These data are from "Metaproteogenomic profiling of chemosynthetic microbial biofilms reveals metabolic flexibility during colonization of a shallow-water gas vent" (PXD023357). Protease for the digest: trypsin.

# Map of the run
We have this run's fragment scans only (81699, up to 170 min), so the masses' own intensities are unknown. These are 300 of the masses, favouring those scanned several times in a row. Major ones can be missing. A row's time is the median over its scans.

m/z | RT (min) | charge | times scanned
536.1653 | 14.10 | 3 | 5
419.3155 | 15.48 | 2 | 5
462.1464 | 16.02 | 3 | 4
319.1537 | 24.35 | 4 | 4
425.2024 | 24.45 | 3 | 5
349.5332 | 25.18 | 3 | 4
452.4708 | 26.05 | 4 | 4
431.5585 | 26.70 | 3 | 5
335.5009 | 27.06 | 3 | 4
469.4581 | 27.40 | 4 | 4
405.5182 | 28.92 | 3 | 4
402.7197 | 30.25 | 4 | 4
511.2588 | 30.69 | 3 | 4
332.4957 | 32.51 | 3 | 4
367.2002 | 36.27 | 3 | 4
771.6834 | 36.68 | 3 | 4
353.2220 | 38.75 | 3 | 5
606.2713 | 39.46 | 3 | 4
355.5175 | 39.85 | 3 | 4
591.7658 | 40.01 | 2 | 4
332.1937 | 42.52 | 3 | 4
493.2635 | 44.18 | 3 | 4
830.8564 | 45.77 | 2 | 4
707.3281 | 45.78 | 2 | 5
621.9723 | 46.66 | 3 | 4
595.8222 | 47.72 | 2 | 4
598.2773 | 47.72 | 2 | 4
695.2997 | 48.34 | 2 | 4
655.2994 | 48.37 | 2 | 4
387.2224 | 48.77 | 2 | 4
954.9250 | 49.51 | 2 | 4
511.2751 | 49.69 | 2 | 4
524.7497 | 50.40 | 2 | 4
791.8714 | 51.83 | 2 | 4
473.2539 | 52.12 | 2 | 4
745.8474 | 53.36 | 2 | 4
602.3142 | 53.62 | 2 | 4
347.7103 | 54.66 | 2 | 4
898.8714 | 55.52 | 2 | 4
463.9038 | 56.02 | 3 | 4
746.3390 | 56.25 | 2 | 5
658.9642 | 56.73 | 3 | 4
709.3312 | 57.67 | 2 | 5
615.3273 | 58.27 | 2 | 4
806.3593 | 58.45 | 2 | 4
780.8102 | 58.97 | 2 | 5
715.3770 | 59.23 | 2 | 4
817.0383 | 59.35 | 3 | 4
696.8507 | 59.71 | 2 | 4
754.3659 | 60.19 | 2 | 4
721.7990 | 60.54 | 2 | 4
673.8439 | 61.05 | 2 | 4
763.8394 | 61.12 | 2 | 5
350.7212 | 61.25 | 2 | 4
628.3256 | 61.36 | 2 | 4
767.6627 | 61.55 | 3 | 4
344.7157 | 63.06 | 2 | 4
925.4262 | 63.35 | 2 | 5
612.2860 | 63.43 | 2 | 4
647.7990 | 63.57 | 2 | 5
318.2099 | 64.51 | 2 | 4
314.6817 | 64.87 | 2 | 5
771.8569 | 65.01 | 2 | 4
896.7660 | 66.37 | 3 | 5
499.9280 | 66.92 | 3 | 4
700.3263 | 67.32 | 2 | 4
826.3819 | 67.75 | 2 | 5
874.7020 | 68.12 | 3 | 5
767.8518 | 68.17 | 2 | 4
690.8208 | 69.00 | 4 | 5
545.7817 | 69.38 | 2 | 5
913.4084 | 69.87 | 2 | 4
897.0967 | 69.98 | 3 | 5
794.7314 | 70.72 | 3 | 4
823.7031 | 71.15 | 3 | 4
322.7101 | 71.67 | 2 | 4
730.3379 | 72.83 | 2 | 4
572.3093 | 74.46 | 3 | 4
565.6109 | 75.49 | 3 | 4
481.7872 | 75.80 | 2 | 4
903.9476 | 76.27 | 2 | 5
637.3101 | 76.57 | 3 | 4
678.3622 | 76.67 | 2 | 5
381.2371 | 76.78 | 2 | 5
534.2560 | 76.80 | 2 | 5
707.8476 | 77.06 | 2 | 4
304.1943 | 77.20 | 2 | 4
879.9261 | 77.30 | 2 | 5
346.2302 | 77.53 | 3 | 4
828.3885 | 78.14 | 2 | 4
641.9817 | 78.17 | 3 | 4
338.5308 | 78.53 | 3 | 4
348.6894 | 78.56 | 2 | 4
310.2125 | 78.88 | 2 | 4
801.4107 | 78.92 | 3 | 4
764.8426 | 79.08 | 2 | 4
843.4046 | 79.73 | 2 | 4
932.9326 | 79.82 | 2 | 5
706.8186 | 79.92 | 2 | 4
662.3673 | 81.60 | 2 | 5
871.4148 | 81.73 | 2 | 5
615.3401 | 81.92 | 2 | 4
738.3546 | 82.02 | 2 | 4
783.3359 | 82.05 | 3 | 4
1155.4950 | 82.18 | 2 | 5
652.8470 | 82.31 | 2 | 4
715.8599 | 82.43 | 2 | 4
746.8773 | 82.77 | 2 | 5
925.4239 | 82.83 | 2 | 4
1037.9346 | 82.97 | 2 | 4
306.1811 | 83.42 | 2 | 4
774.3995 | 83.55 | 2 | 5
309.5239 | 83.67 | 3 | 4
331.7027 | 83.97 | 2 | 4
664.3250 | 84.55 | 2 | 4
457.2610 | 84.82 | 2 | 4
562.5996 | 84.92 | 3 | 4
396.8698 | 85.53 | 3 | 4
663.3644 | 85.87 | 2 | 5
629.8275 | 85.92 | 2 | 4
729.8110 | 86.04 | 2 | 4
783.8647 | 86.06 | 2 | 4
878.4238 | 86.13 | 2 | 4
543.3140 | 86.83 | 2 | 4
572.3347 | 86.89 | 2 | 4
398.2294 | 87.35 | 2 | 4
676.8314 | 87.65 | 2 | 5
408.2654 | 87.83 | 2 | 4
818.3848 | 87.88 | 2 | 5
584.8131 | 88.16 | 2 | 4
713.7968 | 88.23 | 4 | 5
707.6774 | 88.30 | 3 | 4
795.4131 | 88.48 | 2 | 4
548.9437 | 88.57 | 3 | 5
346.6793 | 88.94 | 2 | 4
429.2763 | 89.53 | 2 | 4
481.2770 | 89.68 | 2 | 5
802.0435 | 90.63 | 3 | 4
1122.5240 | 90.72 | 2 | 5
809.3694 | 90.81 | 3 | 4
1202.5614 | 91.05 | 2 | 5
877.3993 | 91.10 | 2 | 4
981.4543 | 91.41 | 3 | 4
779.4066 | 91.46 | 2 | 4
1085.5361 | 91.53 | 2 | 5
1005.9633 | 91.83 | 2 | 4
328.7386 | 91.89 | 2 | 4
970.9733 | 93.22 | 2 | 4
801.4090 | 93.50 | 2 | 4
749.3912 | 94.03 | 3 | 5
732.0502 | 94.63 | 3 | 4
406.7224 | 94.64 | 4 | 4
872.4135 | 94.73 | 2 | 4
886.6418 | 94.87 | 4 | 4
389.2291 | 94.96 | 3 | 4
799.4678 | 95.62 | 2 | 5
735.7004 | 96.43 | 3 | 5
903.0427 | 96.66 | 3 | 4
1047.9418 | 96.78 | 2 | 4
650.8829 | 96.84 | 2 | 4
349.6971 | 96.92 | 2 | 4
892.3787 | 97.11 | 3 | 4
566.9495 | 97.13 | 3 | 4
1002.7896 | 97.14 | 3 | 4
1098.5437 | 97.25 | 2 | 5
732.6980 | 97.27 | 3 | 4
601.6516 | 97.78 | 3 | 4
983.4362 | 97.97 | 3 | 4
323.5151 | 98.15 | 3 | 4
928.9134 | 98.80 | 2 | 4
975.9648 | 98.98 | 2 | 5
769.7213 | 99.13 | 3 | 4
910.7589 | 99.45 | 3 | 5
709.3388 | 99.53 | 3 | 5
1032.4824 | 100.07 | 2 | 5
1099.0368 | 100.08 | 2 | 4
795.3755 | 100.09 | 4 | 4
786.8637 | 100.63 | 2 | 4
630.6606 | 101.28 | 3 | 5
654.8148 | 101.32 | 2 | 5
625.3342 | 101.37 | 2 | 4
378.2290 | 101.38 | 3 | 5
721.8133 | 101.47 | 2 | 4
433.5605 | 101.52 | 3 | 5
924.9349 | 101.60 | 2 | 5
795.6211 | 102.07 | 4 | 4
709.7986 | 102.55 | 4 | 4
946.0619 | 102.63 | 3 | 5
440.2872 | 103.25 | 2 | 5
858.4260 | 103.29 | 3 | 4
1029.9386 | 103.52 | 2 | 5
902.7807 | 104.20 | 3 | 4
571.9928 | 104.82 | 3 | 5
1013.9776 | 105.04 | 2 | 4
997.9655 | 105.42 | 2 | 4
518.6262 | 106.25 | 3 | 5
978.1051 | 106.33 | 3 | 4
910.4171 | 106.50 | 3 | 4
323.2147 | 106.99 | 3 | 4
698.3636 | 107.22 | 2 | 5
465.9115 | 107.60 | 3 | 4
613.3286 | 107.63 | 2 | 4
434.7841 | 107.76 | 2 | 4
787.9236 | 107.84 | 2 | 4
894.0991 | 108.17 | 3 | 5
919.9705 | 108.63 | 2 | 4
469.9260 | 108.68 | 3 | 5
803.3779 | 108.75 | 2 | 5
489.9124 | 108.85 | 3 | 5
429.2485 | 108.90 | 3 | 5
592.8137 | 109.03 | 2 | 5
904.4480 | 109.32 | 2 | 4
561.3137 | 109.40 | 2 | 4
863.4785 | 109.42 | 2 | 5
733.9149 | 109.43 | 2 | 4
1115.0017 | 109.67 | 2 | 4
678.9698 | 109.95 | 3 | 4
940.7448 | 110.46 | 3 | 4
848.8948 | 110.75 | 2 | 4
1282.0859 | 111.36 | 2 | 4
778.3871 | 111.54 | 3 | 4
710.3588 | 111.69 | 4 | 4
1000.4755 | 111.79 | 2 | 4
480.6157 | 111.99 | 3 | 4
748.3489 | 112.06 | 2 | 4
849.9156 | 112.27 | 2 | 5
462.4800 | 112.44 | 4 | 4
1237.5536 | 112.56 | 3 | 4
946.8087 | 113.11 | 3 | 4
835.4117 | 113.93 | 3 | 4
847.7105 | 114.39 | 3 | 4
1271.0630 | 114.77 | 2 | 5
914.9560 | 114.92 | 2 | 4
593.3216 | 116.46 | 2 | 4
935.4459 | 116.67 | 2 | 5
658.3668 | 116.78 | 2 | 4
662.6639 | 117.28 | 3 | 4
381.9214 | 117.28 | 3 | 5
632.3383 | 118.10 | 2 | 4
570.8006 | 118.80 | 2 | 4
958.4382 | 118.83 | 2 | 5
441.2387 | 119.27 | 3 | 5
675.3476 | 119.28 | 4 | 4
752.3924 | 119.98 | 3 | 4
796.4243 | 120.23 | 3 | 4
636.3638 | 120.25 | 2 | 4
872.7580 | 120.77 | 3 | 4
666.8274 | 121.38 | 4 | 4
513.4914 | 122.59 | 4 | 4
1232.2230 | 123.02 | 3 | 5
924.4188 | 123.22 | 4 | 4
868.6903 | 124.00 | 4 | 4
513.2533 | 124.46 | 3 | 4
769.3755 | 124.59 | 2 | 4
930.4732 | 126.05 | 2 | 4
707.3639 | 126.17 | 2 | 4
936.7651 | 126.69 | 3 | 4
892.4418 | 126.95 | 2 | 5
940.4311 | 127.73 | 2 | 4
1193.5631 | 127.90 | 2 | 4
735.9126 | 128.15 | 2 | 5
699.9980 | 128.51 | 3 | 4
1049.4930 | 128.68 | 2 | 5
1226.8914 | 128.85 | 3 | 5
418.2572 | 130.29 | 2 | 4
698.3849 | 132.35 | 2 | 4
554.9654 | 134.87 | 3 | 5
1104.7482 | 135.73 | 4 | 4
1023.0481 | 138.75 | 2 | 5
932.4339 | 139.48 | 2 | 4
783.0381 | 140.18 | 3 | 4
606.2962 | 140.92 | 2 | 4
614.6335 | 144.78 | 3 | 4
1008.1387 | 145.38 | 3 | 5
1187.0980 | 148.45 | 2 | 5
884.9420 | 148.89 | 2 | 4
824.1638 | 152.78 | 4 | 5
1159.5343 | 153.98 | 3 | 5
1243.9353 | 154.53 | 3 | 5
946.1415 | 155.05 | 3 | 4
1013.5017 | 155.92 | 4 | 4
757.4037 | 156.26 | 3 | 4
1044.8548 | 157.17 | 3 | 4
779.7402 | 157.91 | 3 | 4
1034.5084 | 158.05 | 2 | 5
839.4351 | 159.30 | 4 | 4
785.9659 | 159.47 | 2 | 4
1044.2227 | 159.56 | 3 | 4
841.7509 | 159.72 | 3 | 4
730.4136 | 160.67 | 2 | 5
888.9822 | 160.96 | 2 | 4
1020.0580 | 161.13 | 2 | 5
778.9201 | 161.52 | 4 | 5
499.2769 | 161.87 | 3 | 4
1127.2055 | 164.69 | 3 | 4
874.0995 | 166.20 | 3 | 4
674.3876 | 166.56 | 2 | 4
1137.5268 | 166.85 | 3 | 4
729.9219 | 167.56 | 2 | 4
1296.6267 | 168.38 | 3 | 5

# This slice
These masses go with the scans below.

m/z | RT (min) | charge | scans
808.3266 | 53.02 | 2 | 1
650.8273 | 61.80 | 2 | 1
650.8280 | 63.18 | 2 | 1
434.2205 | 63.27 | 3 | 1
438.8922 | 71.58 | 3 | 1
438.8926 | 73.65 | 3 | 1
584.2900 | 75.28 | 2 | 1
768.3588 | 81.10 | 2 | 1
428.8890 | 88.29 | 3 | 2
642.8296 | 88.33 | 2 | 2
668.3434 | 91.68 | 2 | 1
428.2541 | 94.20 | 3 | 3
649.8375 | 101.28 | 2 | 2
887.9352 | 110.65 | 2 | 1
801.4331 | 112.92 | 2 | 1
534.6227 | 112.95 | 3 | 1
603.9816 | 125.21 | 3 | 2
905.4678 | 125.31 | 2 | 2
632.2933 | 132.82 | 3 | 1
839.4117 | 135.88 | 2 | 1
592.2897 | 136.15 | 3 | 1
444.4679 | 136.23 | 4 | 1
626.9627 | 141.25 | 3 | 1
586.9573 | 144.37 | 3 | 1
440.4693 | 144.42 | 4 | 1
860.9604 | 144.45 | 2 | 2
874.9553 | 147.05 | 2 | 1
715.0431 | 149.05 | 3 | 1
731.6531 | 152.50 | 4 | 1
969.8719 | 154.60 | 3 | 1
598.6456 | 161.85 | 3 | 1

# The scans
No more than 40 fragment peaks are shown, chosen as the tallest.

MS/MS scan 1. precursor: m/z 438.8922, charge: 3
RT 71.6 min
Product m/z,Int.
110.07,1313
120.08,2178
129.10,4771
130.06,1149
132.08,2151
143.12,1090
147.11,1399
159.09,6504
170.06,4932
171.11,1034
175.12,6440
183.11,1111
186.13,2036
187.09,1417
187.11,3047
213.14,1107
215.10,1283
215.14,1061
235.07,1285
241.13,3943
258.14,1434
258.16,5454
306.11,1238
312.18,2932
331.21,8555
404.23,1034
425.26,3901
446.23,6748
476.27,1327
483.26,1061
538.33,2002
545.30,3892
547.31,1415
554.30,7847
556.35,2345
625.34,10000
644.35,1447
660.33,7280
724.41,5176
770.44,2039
Proposed sequence: none found

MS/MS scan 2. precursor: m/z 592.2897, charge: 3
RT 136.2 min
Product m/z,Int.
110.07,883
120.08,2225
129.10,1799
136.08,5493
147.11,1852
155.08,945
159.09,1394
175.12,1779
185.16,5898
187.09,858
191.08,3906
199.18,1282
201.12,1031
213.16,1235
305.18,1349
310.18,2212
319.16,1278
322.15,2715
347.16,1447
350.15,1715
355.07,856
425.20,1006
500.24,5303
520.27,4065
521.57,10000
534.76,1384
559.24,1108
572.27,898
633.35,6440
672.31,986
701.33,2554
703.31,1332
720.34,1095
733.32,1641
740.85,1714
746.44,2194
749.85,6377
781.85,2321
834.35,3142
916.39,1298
Proposed sequence: no peptide assigned

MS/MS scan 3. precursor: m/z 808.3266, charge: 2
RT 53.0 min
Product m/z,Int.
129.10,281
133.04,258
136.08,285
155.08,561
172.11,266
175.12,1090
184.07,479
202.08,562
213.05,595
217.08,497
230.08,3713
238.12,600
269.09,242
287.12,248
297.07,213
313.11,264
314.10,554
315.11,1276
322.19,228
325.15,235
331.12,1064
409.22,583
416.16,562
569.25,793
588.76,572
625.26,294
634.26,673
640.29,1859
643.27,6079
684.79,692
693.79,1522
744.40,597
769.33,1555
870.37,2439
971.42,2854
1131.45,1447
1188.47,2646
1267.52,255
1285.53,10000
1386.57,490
Proposed sequence: NDTPGC(+57.02)TTEAC(+57.02)SFR
Estimated confidence: 99%
Peak annotations: 1285.53: y11, 643.27: y11 2+, 230.08: b2, 971.42: y8, 1188.47: y10, 870.37: y7, 640.29: y5, 769.33: y6, 693.79: y12 2+, 1131.45: y9, 315.11: internal PGC(+57.02), 175.12: y1, 331.12: b3, 569.25: y4, 684.79: y12-H2O 2+, 634.26: y11-H2O 2+, 213.05: b2-NH3, 409.22: y3, 416.16: internal TPGC(+57.02), 202.08: a2, 155.08: internal PG, 314.10: b3-NH3, 217.08: internal DT, 1386.57: y12, 313.11: b3-H2O, 133.04: immonium C(cam), 1267.52: y11-H2O, 322.19: y2

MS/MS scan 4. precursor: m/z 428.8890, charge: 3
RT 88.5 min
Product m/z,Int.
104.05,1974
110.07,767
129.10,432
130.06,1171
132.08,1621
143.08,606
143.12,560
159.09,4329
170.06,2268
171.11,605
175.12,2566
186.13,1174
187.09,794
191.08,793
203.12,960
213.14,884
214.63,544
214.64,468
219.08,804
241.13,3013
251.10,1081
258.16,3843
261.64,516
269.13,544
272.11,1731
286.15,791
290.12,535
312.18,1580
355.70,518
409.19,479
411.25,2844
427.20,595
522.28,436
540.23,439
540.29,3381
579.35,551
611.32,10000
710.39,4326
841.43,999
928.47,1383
Proposed sequence: WVASMVAEVHR
Estimated confidence: 99%
Peak annotations: 611.32: y5, 159.09: immonium W, 710.39: y6, 258.16: a2, 540.29: y4, 411.25: y3, 175.12: y1, 104.05: immonium M, 272.11: internal ASM-H2O, 312.18: y2, 928.47: y8, 841.43: y7, 219.08: internal SM, 191.08: internal SM-CO, 286.15: b2, 110.07: immonium H, 171.11: internal VA, 143.12: internal VA-CO, 290.12: internal ASM, 355.70: y6 2+, 261.64: y4-H2O 2+, 522.28: y4-H2O

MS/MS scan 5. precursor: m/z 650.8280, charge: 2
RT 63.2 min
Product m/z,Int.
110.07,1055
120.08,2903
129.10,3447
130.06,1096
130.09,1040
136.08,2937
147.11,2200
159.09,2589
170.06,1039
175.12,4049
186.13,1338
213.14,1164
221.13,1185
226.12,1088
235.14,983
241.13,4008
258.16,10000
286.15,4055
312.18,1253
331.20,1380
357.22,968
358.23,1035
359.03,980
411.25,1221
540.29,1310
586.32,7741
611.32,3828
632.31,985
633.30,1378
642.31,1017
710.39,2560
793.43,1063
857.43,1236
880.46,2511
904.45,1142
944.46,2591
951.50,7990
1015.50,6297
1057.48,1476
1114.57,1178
Against scan 4, the neutral mass is about 16.00 Da heavier. Shared peaks include scan 4's b2, y1, y2, y3, y4, y5 and y6. Moved by the same mass: scan 4's y7 to 857.43, y8 to 944.46.
Proposed sequence: WVASM(+15.99)VAEVHR
Estimated confidence: 99%
Peak annotations: 258.16: a2, 951.50: y9-CH4SO, 1015.50: y9, 286.15: b2, 175.12: y1, 611.32: y5, 944.46: y8, 159.09: immonium W, 710.39: y6, 880.46: y8-CH4SO, 540.29: y4, 312.18: y2, 857.43: y7, 411.25: y3, 1114.57: y10, 793.43: y7-CH4SO, 110.07: immonium H, 642.31: precursor-NH3 2+

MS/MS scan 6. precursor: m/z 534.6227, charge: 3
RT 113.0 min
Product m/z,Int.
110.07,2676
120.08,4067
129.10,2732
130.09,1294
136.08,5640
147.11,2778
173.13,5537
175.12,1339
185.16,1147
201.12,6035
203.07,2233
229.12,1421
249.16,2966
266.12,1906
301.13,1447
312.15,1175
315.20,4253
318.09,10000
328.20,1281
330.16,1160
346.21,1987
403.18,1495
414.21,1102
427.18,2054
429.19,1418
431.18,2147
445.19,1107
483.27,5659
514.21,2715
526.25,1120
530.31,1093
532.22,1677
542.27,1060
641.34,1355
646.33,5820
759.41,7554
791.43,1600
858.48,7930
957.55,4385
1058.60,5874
Proposed sequence: ISDDITVVLYHQAK
Estimated confidence: 99%
Peak annotations: 318.09: internal SDD, 858.48: y7, 759.41: y6, 201.12: b2, 1058.60: y9, 646.33: y5, 483.27: y4, 136.08: immonium Y, 173.13: a2, 957.55: y8, 147.11: y1, 129.10: y1-H2O, 110.07: immonium H, 203.07: internal SD, 431.18: b4, 346.21: y3, 266.12: internal HQ, 403.18: a4, 301.13: internal YH, 229.12: internal DI, 429.19: internal YHQ, 130.09: y1-NH3, 328.20: y3-H2O, 312.15: internal DIT-H2O, 330.16: internal DIT, 526.25: b5-H2O, 445.19: internal DDIT, 414.21: internal LYH, 542.27: internal LYHQ

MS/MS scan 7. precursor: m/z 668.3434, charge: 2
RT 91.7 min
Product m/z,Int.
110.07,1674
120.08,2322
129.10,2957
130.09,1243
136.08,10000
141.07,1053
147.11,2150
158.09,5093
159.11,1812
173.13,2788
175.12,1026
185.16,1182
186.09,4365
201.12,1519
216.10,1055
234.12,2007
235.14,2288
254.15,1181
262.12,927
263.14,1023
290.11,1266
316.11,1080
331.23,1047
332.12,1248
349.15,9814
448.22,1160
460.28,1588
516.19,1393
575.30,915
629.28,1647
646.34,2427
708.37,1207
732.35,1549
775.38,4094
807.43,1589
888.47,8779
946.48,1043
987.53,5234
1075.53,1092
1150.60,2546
Proposed sequence: NAYVIEADEAIK
Estimated confidence: 99%
Peak annotations: 136.08: immonium Y, 349.15: b3, 888.47: y8, 987.53: y9, 158.09: a2, 186.09: b2, 775.38: y7, 129.10: y1-H2O, 1150.60: y10, 646.34: y6, 235.14: internal YV-CO, 147.11: y1, 460.28: y4, 332.12: b3-NH3, 130.09: y1-NH3, 448.22: b4, 316.11: internal EAD, 331.23: y3, 263.14: internal YV, 575.30: y5

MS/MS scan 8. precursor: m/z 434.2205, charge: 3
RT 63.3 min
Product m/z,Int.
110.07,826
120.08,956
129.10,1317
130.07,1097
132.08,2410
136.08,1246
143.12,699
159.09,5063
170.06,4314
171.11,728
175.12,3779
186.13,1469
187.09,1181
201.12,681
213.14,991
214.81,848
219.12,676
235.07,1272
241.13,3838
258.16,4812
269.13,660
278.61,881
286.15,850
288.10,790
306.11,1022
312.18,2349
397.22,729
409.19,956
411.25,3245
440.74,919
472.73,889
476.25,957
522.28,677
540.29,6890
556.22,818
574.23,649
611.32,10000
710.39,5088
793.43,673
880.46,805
Same neutral mass as scan 5, in a different charge state and at about the same time. Shared peaks include scan 5's b2, y1, y2, y3, y4, y5 and y6.
Proposed sequence: WVASM(+15.99)VAEVHR
Estimated confidence: 99%
Peak annotations: 611.32: y5, 540.29: y4, 710.39: y6, 159.09: immonium W, 258.16: a2, 175.12: y1, 411.25: y3, 312.18: y2, 235.07: internal SM(+15.99), 306.11: internal ASM(+15.99), 440.74: y8-CH4SO 2+, 472.73: y8 2+, 286.15: b2, 110.07: immonium H, 880.46: y8-CH4SO, 288.10: internal ASM(+15.99)-H2O, 171.11: internal VA, 143.12: internal VA-CO, 522.28: y4-H2O, 793.43: y7-CH4SO

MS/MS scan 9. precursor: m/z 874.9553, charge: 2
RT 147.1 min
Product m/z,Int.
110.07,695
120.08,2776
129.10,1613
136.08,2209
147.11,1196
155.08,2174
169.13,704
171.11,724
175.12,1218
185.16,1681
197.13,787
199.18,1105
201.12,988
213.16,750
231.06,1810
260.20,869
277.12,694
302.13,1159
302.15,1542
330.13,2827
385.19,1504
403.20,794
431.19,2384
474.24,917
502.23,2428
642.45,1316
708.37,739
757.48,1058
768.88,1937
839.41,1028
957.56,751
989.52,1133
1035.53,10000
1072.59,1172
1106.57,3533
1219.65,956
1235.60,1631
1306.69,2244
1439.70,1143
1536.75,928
Proposed sequence: LVPGFEAPVMLAYS(+27.99)AR
Estimated confidence: 85%
Also possible: something unlisted (prob. 15%)
Peak annotations: 1035.53: y9, 1106.57: y10, 120.08: immonium F, 502.23: internal PGFEA, 431.19: internal PGFE, 136.08: immonium Y, 155.08: internal PG, 768.88: y14 2+, 185.16: a2, 1235.60: y11, 302.15: internal PGF, 175.12: y1, 1439.70: y13, 839.41: y7, 1536.75: y14, 197.13: internal VP, 213.16: b2, 708.37: y6, 169.13: internal VP-CO, 277.12: internal FE

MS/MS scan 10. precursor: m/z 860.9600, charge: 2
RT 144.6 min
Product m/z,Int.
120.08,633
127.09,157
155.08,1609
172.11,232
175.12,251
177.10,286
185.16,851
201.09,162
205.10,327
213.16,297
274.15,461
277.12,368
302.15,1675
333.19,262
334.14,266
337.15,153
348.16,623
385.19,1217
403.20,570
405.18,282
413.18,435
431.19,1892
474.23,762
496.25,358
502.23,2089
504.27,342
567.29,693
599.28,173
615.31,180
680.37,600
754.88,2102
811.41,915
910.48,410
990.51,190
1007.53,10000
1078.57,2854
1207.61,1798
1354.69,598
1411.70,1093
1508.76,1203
Against scan 9, this peptide measures about 27.99 Da lighter. Recurring here: scan 9's b2 and y1. Shifted by that mass: that scan's y6 to 680.37, y7 to 811.41, y9 to 1007.53, y10 to 1078.57, y11 to 1207.61.
Proposed sequence: LVPGFEAPVMLAYSAR
Estimated confidence: 99%
Peak annotations: 1007.53: y9, 1078.57: y10, 754.88: y14 2+, 502.23: internal PGFEA, 431.19: internal PGFE, 1207.61: y11, 302.15: internal PGF, 155.08: internal PG, 1508.76: y14, 1411.70: y13, 811.41: y7, 185.16: a2, 567.29: y5, 120.08: immonium F, 348.16: internal FEA, 680.37: y6, 1354.69: y12, 910.48: y8, 277.12: internal FE, 496.25: y4, 504.27: y9 2+, 205.10: internal GF, 213.16: b2, 177.10: internal GF-CO, 405.18: internal GFEA, 334.14: internal GFE, 333.19: y3, 175.12: y1, 990.51: y9-NH3, 599.28: internal PGFEAP, 201.09: internal EA, 127.09: internal PG-CO

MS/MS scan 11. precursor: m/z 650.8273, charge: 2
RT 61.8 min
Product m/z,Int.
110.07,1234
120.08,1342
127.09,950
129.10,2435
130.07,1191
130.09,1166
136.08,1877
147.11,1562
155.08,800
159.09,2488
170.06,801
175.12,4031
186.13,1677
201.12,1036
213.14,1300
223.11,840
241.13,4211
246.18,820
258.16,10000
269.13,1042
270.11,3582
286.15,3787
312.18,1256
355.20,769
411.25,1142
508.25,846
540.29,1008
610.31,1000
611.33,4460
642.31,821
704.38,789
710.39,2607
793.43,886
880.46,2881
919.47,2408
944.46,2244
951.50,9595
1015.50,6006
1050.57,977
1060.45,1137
Same neutral mass as scan 8, at another charge. Recurring here: scan 8's b2, y1, y2, y3, y4, y5 and y6.
Proposed sequence: WVASM(+15.99)VAEVHR
Estimated confidence: 99%
Peak annotations: 258.16: a2, 951.50: y9-CH4SO, 1015.50: y9, 611.33: y5, 175.12: y1, 286.15: b2, 880.46: y8-CH4SO, 710.39: y6, 159.09: immonium W, 944.46: y8, 312.18: y2, 110.07: immonium H, 411.25: y3, 540.29: y4, 793.43: y7-CH4SO, 508.25: y9 2+, 642.31: precursor-NH3 2+

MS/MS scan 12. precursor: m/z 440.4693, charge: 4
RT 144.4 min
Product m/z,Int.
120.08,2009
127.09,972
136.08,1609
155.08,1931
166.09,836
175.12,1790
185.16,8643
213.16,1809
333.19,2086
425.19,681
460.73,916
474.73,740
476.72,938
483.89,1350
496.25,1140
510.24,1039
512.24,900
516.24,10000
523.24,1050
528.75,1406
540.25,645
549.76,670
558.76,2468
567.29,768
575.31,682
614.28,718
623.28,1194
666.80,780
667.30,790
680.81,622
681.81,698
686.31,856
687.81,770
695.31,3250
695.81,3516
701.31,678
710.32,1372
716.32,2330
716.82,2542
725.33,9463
Proposed sequence: no peptide assigned

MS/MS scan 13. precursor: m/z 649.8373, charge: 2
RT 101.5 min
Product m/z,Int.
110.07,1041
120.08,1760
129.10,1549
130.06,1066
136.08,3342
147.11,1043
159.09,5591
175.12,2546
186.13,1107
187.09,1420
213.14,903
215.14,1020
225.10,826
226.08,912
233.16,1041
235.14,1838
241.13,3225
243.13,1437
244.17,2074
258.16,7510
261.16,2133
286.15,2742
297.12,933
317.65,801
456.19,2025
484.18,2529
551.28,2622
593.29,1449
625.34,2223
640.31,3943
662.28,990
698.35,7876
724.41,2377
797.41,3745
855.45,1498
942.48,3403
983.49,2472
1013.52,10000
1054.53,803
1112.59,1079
Relative to scan 4, this peptide measures about 14.01 Da heavier. The peaks in common include scan 4's b2 and y1. Moved by the same mass: that scan's y5 to 625.34, y6 to 724.41, y7 to 855.45, y8 to 942.48.
Proposed sequence: WVASMVAE(+14.02)VHR
Estimated confidence: 85%
Also possible: something unlisted (prob. 15%)
Peak annotations: 1013.52: y9, 258.16: a2, 159.09: immonium W, 942.48: y8, 286.15: b2, 175.12: y1, 724.41: y6, 625.34: y5, 855.45: y7, 243.13: internal E(+14.02)V, 1112.59: y10, 110.07: immonium H, 215.14: internal E(+14.02)V-CO

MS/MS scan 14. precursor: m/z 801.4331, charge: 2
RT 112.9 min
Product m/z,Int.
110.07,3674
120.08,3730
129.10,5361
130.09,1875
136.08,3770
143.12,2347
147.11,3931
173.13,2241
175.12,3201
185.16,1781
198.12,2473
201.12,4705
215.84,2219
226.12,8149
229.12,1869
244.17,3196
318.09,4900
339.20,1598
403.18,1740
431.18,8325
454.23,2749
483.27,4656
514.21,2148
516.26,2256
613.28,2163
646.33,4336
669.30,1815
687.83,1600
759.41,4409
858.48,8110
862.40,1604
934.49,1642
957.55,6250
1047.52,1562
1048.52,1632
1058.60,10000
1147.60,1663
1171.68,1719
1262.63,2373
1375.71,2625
The same neutral mass as scan 6, at another charge and at about the same time. Shared peaks include that scan's b4, y1, y4, y5, y6, y7, y8 and y9.
Proposed sequence: ISDDITVVLYHQAK
Estimated confidence: 99%
Peak annotations: 1058.60: y9, 431.18: b4, 858.48: y7, 957.55: y8, 129.10: y1-H2O, 318.09: internal SDD, 201.12: b2, 483.27: y4, 759.41: y6, 646.33: y5, 147.11: y1, 136.08: immonium Y, 110.07: immonium H, 173.13: a2, 130.09: y1-NH3, 229.12: internal DI, 403.18: a4, 1171.68: y10

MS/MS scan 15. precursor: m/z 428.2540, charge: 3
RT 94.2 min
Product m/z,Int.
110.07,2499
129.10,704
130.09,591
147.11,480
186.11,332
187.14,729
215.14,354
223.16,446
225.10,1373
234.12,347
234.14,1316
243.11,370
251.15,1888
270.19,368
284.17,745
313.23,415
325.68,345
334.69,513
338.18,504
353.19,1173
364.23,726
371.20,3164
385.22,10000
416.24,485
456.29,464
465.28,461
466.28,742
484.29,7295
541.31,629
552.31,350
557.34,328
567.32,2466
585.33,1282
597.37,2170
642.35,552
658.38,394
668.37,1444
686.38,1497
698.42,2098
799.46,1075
Proposed sequence: RLDVTTLLHSK
Estimated confidence: 99%
Peak annotations: 385.22: b3, 484.29: b4, 371.20: y3, 110.07: immonium H, 567.32: b5-H2O, 597.37: y5, 698.42: y6, 251.15: internal LH, 686.38: b6, 668.37: b6-H2O, 225.10: internal HS, 234.14: y2, 585.33: b5, 353.19: y3-H2O, 799.46: b7, 284.17: b5-H2O 2+, 466.28: b4-H2O, 187.14: internal TL-CO, 364.23: internal LLH, 129.10: y1-H2O, 130.09: y1-NH3, 334.69: b6-H2O 2+, 338.18: internal LHS, 147.11: y1, 456.29: a4, 465.28: internal TLLH, 223.16: internal LH-CO, 658.38: a6, 270.19: b2, 215.14: internal TL, 186.11: y3 2+, 557.34: a5

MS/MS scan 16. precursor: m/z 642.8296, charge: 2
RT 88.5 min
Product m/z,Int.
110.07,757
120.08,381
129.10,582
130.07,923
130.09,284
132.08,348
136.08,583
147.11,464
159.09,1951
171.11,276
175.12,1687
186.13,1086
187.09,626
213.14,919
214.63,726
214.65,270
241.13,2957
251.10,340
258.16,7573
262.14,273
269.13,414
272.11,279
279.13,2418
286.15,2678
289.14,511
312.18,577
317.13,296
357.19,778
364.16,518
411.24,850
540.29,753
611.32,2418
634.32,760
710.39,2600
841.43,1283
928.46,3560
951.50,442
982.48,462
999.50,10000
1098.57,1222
The same neutral mass as scan 4, at another charge and at about the same time. The peaks in common include that scan's y1, y2, y3, y4, y5, y6, y7 and y8.
Proposed sequence: WVASMVAEVHR
Estimated confidence: 99%
Peak annotations: 999.50: y9, 258.16: a2, 928.46: y8, 286.15: b2, 710.39: y6, 611.32: y5, 159.09: immonium W, 175.12: y1, 841.43: y7, 1098.57: y10, 411.24: y3, 357.19: b3, 634.32: precursor-NH3 2+, 110.07: immonium H, 540.29: y4, 312.18: y2, 982.48: y9-NH3, 171.11: internal VA

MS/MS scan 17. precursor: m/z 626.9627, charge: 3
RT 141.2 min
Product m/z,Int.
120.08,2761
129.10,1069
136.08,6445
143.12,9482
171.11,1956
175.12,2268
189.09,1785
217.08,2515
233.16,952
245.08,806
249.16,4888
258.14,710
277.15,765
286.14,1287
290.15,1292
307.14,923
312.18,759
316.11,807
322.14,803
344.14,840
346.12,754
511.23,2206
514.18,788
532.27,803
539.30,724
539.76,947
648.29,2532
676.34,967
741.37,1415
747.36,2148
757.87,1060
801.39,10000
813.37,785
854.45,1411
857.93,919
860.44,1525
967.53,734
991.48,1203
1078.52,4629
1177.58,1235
Proposed sequence: GISEEDAVSMIVHGFC(+57.02)K
Estimated confidence: 99%
Peak annotations: 143.12: a2, 1078.52: y9, 120.08: immonium F, 648.29: y5, 217.08: internal SE, 511.23: y4, 747.36: y6, 171.11: b2, 189.09: internal SE-CO, 860.44: y7, 286.14: internal DAV, 1177.58: y10, 991.48: y8, 129.10: y1-H2O, 539.76: y9 2+, 307.14: y2, 316.11: internal EDA, 245.08: internal ED, 346.12: internal SEE, 258.14: b3

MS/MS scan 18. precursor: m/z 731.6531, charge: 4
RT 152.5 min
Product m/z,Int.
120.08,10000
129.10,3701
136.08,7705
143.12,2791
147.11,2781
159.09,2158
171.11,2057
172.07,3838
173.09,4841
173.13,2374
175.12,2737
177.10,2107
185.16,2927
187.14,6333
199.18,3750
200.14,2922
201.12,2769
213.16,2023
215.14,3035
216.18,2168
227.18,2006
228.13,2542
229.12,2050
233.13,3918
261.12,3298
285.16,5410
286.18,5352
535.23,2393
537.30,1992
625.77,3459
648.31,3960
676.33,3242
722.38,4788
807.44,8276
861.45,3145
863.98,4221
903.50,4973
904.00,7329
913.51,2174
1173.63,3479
Proposed sequence: GNLVAVITDGTAVLGLGNVGGLAGKPVM(+15.99)EGK
Estimated confidence: 60%
Also possible: something unlisted (prob. 40%)
Peak annotations: 285.16: b3, 172.07: b2, 129.10: y1-H2O, 676.33: y6, 861.45: y8, 147.11: y1, 537.30: b6-NH3

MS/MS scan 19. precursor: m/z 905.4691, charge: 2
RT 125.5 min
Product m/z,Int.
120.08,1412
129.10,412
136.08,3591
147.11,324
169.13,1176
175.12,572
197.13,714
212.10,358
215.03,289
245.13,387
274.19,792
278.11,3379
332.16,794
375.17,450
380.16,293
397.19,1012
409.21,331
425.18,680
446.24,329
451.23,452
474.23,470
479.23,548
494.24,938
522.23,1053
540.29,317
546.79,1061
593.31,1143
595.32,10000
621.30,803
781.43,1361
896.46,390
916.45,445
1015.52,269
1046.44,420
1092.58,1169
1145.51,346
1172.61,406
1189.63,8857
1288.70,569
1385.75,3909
Proposed sequence: GGYFPVPPVDQLHEVR
Estimated confidence: 99%
Peak annotations: 595.32: y10 2+, 1189.63: y10, 1385.75: y12, 136.08: immonium Y, 278.11: b3, 120.08: immonium F, 781.43: y6, 169.13: internal PV-CO, 1092.58: y9, 593.31: a6, 546.79: y9 2+, 522.23: b5, 397.19: a4, 494.24: a5, 621.30: b6, 274.19: y2, 197.13: internal PV, 425.18: b4, 175.12: y1, 1288.70: y11, 1172.61: y10-NH3, 896.46: y7, 245.13: internal FP, 409.21: internal PPVD, 540.29: y4

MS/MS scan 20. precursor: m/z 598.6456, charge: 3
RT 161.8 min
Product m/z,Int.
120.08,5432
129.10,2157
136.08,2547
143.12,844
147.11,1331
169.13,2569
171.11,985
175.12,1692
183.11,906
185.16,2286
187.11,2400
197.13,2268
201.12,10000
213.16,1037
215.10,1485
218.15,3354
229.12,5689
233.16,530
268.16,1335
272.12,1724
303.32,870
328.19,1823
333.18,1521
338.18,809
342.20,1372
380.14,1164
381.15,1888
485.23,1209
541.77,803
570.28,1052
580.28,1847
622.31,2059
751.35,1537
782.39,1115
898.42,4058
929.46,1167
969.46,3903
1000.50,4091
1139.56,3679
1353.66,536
Proposed sequence: DLLVDVGLAFEHFYR
Estimated confidence: 99%
Peak annotations: 201.12: a2, 229.12: b2, 120.08: immonium F, 898.42: y6, 969.46: y7, 1139.56: y9, 136.08: immonium Y, 187.11: internal VD-CO, 185.16: internal LV-CO, 622.31: y4, 328.19: internal LVD, 272.12: internal DVG, 175.12: y1, 751.35: y5, 215.10: internal VD, 342.20: b3, 485.23: y7 2+, 570.28: y9 2+, 213.16: internal LV, 171.11: internal GL, 143.12: internal GL-CO, 338.18: y2, 541.77: y8 2+, 1353.66: y11

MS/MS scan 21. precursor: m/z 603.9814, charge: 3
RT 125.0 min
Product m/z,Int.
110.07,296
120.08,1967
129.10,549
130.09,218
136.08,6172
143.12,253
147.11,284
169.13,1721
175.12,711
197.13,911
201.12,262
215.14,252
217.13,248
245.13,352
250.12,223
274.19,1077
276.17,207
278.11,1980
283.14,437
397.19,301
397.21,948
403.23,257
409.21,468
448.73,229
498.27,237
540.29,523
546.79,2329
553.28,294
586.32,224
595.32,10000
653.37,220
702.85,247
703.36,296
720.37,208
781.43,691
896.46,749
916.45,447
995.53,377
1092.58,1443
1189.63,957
Same neutral mass as scan 19, at another charge and at about the same time. Shared peaks include scan 19's y2, y4, y6, y7, y9, y9 2+, y10 and y10 2+.
Proposed sequence: GGYFPVPPVDQLHEVR
Estimated confidence: 99%
Peak annotations: 595.32: y10 2+, 136.08: immonium Y, 546.79: y9 2+, 278.11: b3, 120.08: immonium F, 169.13: internal PV-CO, 1092.58: y9, 274.19: y2, 1189.63: y10, 197.13: internal PV, 896.46: y7, 175.12: y1, 781.43: y6, 540.29: y4, 409.21: internal PPVD, 995.53: y8, 245.13: internal FP, 110.07: immonium H, 403.23: y3, 217.13: internal FP-CO, 498.27: y8 2+, 448.73: y7 2+, 586.32: y10-H2O 2+, 250.12: a3, 653.37: y5

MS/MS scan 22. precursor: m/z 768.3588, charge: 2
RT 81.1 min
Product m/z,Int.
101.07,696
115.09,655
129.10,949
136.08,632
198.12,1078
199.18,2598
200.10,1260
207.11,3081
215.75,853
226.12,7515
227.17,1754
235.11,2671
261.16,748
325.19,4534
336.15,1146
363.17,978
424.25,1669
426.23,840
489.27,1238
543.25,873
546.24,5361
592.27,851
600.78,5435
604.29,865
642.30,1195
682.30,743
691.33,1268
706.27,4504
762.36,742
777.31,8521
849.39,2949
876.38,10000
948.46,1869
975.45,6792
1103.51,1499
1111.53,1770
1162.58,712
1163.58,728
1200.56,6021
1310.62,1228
Proposed sequence: SFTPQVVAC(+57.02)PGC(+57.02)GR
Estimated confidence: 99%
Peak annotations: 876.38: y8, 777.31: y7, 226.12: internal PQ, 975.45: y9, 1200.56: y11, 600.78: y11 2+, 546.24: y5, 325.19: internal PQV, 706.27: y6, 207.11: a2, 235.11: b2, 424.25: internal PQVV, 1103.51: y10, 642.30: y12-H2O 2+, 336.15: b3, 198.12: internal PQ-CO, 543.25: b5-H2O, 592.27: y11-NH3 2+, 426.23: internal TPQV, 101.07: immonium Q

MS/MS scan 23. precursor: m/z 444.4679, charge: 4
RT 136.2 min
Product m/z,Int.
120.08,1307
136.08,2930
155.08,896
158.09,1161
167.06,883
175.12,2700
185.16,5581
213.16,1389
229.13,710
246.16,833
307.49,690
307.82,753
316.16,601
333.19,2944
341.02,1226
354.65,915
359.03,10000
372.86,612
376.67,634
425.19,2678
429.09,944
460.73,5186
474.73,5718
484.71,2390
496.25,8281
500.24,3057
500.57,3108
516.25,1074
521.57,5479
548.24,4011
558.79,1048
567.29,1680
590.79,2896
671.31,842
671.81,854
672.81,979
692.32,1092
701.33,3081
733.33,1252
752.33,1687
Against scan 10, this peptide measures about 53.94 Da heavier. Shared peaks include scan 10's b2, y1, y3, y4 and y5.
Proposed sequence: LVPGFEAPVM(+15.99)LAYSAR and a calcium ion in place of two protons (+37.947 Da), position not fixed by the fragments
Estimated confidence: 90%
Peak annotations: 496.25: y4, 185.16: a2, 701.33: y13-CH4SO 2+, 333.19: y3, 136.08: immonium Y, 175.12: y1, 752.33: b7, 567.29: y5, 213.16: b2, 120.08: immonium F, 733.33: y13 2+, 158.09: y1-NH3, 246.16: y2, 229.13: y2-NH3, 316.16: y3-NH3

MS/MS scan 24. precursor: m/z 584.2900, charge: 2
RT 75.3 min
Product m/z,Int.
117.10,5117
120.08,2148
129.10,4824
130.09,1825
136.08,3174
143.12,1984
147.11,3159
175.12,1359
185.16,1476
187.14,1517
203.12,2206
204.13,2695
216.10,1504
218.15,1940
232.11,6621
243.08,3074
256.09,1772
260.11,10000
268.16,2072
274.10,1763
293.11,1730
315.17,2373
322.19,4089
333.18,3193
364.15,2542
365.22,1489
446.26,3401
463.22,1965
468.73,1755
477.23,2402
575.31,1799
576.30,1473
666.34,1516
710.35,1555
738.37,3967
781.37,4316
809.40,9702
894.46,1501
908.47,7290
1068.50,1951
Proposed sequence: unidentified

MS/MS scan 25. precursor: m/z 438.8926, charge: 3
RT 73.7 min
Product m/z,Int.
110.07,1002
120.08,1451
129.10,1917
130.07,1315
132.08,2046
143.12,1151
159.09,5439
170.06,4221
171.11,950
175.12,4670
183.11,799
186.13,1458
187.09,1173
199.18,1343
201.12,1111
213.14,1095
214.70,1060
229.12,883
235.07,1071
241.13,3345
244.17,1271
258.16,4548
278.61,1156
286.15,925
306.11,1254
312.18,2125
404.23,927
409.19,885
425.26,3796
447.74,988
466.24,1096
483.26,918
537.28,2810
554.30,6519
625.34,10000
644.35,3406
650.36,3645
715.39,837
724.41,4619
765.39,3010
Proposed sequence: unassigned

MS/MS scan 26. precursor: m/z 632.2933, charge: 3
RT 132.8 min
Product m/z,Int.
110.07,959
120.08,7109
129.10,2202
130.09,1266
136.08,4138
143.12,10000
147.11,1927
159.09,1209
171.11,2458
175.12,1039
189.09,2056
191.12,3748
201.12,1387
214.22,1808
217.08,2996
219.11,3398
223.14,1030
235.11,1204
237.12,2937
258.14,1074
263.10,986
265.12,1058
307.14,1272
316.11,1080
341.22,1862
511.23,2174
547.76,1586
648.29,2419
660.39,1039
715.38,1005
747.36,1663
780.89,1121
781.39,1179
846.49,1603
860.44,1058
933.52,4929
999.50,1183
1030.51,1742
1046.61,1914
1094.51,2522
Against scan 17, the neutral mass is about 15.99 Da heavier. Recurring here: that scan's b2, b3, y2, y4, y5, y6 and y7. Shifted by that mass, divided by the ion's charge: that scan's y9 to 1094.51, y9 2+ to 547.76.
Proposed sequence: GISEEDAVSM(+15.99)IVHGFC(+57.02)K
Estimated confidence: 99%
Peak annotations: 143.12: a2, 120.08: immonium F, 217.08: internal SE, 1094.51: y9, 171.11: b2, 648.29: y5, 129.10: y1-H2O, 511.23: y4, 189.09: internal SE-CO, 147.11: y1, 1030.51: y9-CH4SO, 747.36: y6, 547.76: y9 2+, 201.12: internal IS, 307.14: y2, 130.09: y1-NH3, 316.11: internal EDA, 258.14: b3, 860.44: y7, 110.07: immonium H

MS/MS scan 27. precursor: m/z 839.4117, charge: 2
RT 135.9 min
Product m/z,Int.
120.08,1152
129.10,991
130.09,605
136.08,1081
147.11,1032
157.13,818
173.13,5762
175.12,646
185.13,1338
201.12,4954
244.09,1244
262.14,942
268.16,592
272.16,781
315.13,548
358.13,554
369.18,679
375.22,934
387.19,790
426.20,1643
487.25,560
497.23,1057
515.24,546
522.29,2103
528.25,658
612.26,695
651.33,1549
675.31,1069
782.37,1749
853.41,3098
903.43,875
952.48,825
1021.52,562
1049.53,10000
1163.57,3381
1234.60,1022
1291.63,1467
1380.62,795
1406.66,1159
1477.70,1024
Proposed sequence: SLADGANPVAMEFLDK
Estimated confidence: 99%
Peak annotations: 1049.53: y9, 173.13: a2, 201.12: b2, 1163.57: y10, 853.41: y7, 522.29: y4, 782.37: y6, 426.20: b5-H2O, 651.33: y5, 1291.63: y12, 185.13: internal LA, 244.09: internal ADG, 1406.66: y13, 120.08: immonium F, 675.31: internal PVAMEF, 497.23: b6-H2O, 147.11: y1, 1477.70: y14, 1234.60: y11, 129.10: y1-H2O, 262.14: y2, 375.22: y3, 952.48: y8, 157.13: internal LA-CO, 387.19: b4, 272.16: b3, 612.26: b7-NH3, 369.18: b4-H2O, 528.25: internal PVAME, 130.09: y1-NH3, 268.16: internal PVA, 487.25: a6, 358.13: internal DGAN, 315.13: internal ADGA, 515.24: b6

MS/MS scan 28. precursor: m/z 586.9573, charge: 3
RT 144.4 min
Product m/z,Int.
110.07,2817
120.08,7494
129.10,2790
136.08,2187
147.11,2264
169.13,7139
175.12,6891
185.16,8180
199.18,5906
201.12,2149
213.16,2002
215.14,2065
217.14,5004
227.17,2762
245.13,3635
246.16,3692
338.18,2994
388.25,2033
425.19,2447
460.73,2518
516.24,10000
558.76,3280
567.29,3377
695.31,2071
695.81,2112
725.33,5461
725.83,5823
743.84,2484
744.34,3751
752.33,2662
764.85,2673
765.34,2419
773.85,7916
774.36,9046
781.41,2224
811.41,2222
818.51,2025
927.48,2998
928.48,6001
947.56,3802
Proposed sequence: LVPGFEAPVMLAYSAR + a calcium ion in place of two protons (+37.947 Da) (site open)
Estimated confidence: 40%
Also possible: something unlisted (prob. 60%)
Peak annotations: 516.24: y14 3+, 774.36: y14 2+ iso1, 185.16: a2, 773.85: y14 2+, 120.08: immonium F, 175.12: y1, 725.83: y13 2+ iso1, 725.33: y13 2+, 246.16: y2, 567.29: y5, 764.85: y14-H2O 2+, 752.33: b7, 765.34: y14-NH3 2+, 811.41: y7, 136.08: immonium Y, 213.16: b2

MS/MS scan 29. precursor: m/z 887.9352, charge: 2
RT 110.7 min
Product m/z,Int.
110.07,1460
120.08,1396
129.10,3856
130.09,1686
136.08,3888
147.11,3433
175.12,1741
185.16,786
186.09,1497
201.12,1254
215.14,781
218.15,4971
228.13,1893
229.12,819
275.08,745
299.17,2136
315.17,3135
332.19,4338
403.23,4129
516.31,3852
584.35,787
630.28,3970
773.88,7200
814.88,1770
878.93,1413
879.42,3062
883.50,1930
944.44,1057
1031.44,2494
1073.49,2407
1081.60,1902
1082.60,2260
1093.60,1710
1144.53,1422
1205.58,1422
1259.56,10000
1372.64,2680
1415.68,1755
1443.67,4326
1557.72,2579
Proposed sequence: LDAMRDELEADLANAK
Estimated confidence: 99%
Peak annotations: 1259.56: b11, 773.88: y14 2+, 218.15: y2, 332.19: y3, 1443.67: b13, 403.23: y4, 630.28: b11 2+, 129.10: y1-H2O, 516.31: y5, 147.11: y1, 315.17: y3-NH3, 879.42: precursor-NH3 2+, 1372.64: b12, 1557.72: b14, 1073.49: b9, 299.17: internal LAN, 814.88: b15 2+, 1415.68: a13, 130.09: y1-NH3, 186.09: internal AN, 1144.53: b10, 878.93: precursor-H2O 2+, 201.12: a2, 229.12: b2

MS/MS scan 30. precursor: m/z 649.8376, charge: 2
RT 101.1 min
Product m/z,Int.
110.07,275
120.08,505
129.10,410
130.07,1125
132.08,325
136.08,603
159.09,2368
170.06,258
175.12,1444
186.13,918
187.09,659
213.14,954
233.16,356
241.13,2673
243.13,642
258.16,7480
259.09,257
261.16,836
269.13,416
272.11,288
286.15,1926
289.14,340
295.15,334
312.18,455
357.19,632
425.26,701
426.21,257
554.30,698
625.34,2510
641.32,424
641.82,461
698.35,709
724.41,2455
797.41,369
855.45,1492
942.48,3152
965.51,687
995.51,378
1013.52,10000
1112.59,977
The same precursor as scan 13 and at about the same time. Shared peaks include scan 13's b2, y1, y5, y6, y7, y8, y9 and y10.
Proposed sequence: WVASMVAE(+14.02)VHR
Estimated confidence: 55%
Also possible: something unlisted (prob. 45%)
Peak annotations: 1013.52: y9, 258.16: a2, 942.48: y8, 625.34: y5, 724.41: y6, 159.09: immonium W, 286.15: b2, 855.45: y7, 175.12: y1, 1112.59: y10, 554.30: y4, 243.13: internal E(+14.02)V, 357.19: b3, 641.82: precursor-NH3 2+ iso1, 312.18: y2, 641.32: precursor-NH3 2+, 995.51: y9-H2O, 295.15: y2-NH3, 110.07: immonium H, 426.21: b4-H2O

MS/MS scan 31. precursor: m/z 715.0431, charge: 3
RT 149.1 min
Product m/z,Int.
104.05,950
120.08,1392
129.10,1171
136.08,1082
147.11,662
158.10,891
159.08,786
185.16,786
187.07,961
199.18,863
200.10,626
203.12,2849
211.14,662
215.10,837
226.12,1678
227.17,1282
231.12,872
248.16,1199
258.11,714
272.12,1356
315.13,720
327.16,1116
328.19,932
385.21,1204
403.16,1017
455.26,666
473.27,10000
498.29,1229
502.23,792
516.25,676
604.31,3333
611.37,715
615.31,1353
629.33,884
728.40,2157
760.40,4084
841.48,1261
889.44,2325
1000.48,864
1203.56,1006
Proposed sequence: MVDGVLLLVDAQEGVMPQTK
Estimated confidence: 99%
Peak annotations: 473.27: y4, 760.40: y7, 604.31: y5, 203.12: a2, 889.44: y8, 728.40: b7, 226.12: internal PQ, 272.12: internal VDG, 615.31: b6, 227.17: internal LL, 841.48: b8, 385.21: internal DGVL, 248.16: y2, 129.10: y1-H2O, 327.16: internal PQT, 403.16: b4, 1203.56: y11, 187.07: internal DA, 104.05: immonium M, 328.19: internal LVD, 231.12: b2, 1000.48: y9-NH3, 199.18: internal LL-CO, 215.10: internal VD, 502.23: b5, 159.08: internal DA-CO, 315.13: internal DAQ, 258.11: internal QE, 455.26: y4-H2O, 147.11: y1, 200.10: internal AQ

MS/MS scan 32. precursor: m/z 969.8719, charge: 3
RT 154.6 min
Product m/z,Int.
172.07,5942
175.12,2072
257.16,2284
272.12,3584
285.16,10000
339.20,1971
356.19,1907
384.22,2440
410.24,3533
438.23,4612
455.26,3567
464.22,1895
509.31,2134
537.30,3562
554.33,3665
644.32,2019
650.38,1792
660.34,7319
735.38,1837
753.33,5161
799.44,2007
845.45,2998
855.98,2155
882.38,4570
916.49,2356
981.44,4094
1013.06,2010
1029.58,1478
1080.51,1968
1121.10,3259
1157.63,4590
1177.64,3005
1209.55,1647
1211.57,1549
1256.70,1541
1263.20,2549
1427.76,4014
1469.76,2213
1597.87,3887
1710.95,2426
Proposed sequence: GNLVAVITDGTAVLGLGNVGGLAGKPVMEGK
Estimated confidence: 90%
Peak annotations: 285.16: b3, 660.34: y6, 172.07: b2, 438.23: b5-NH3, 554.33: b6, 455.26: b5, 537.30: b6-NH3, 1121.10: y24 2+, 1177.64: y25 2+, 845.45: y8, 384.22: b4, 916.49: y9, 257.16: a3, 1013.06: y22 2+, 464.22: y4, 650.38: b7-NH3, 1029.58: y10

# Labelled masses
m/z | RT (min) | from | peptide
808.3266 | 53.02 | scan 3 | NDTPGC(+57.02)TTEAC(+57.02)SFR
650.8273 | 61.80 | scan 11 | WVASM(+15.99)VAEVHR
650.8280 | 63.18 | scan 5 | WVASM(+15.99)VAEVHR
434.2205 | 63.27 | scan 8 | WVASM(+15.99)VAEVHR
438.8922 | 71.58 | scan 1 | unassigned
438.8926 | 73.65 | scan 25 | unassigned
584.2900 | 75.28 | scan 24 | unassigned
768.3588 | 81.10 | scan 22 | SFTPQVVAC(+57.02)PGC(+57.02)GR
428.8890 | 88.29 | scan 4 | WVASMVAEVHR
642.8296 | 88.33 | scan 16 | WVASMVAEVHR
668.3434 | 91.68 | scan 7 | NAYVIEADEAIK
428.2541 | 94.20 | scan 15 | RLDVTTLLHSK
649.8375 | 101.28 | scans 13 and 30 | WVASMVAE(+14.02)VHR
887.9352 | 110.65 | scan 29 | LDAMRDELEADLANAK
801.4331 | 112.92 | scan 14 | ISDDITVVLYHQAK
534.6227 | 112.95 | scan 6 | ISDDITVVLYHQAK
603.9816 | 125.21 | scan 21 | GGYFPVPPVDQLHEVR
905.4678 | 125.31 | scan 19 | GGYFPVPPVDQLHEVR
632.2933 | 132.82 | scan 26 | GISEEDAVSM(+15.99)IVHGFC(+57.02)K
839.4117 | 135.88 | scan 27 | SLADGANPVAMEFLDK
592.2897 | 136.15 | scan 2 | unassigned
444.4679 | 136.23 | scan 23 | LVPGFEAPVM(+15.99)LAYSAR and a calcium ion in place of two protons (+37.947 Da), position not fixed by the fragments
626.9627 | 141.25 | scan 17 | GISEEDAVSMIVHGFC(+57.02)K
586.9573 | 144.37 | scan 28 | LVPGFEAPVMLAYSAR + a calcium ion in place of two protons (+37.947 Da) (site open) (only a guess)
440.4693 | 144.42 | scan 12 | unassigned
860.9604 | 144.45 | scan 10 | LVPGFEAPVMLAYSAR
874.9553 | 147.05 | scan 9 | LVPGFEAPVMLAYS(+27.99)AR
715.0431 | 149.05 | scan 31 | MVDGVLLLVDAQEGVMPQTK
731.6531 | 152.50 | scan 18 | GNLVAVITDGTAVLGLGNVGGLAGKPVM(+15.99)EGK (uncertain)
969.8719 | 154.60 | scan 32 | GNLVAVITDGTAVLGLGNVGGLAGKPVMEGK
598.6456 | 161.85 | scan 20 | DLLVDVGLAFEHFYR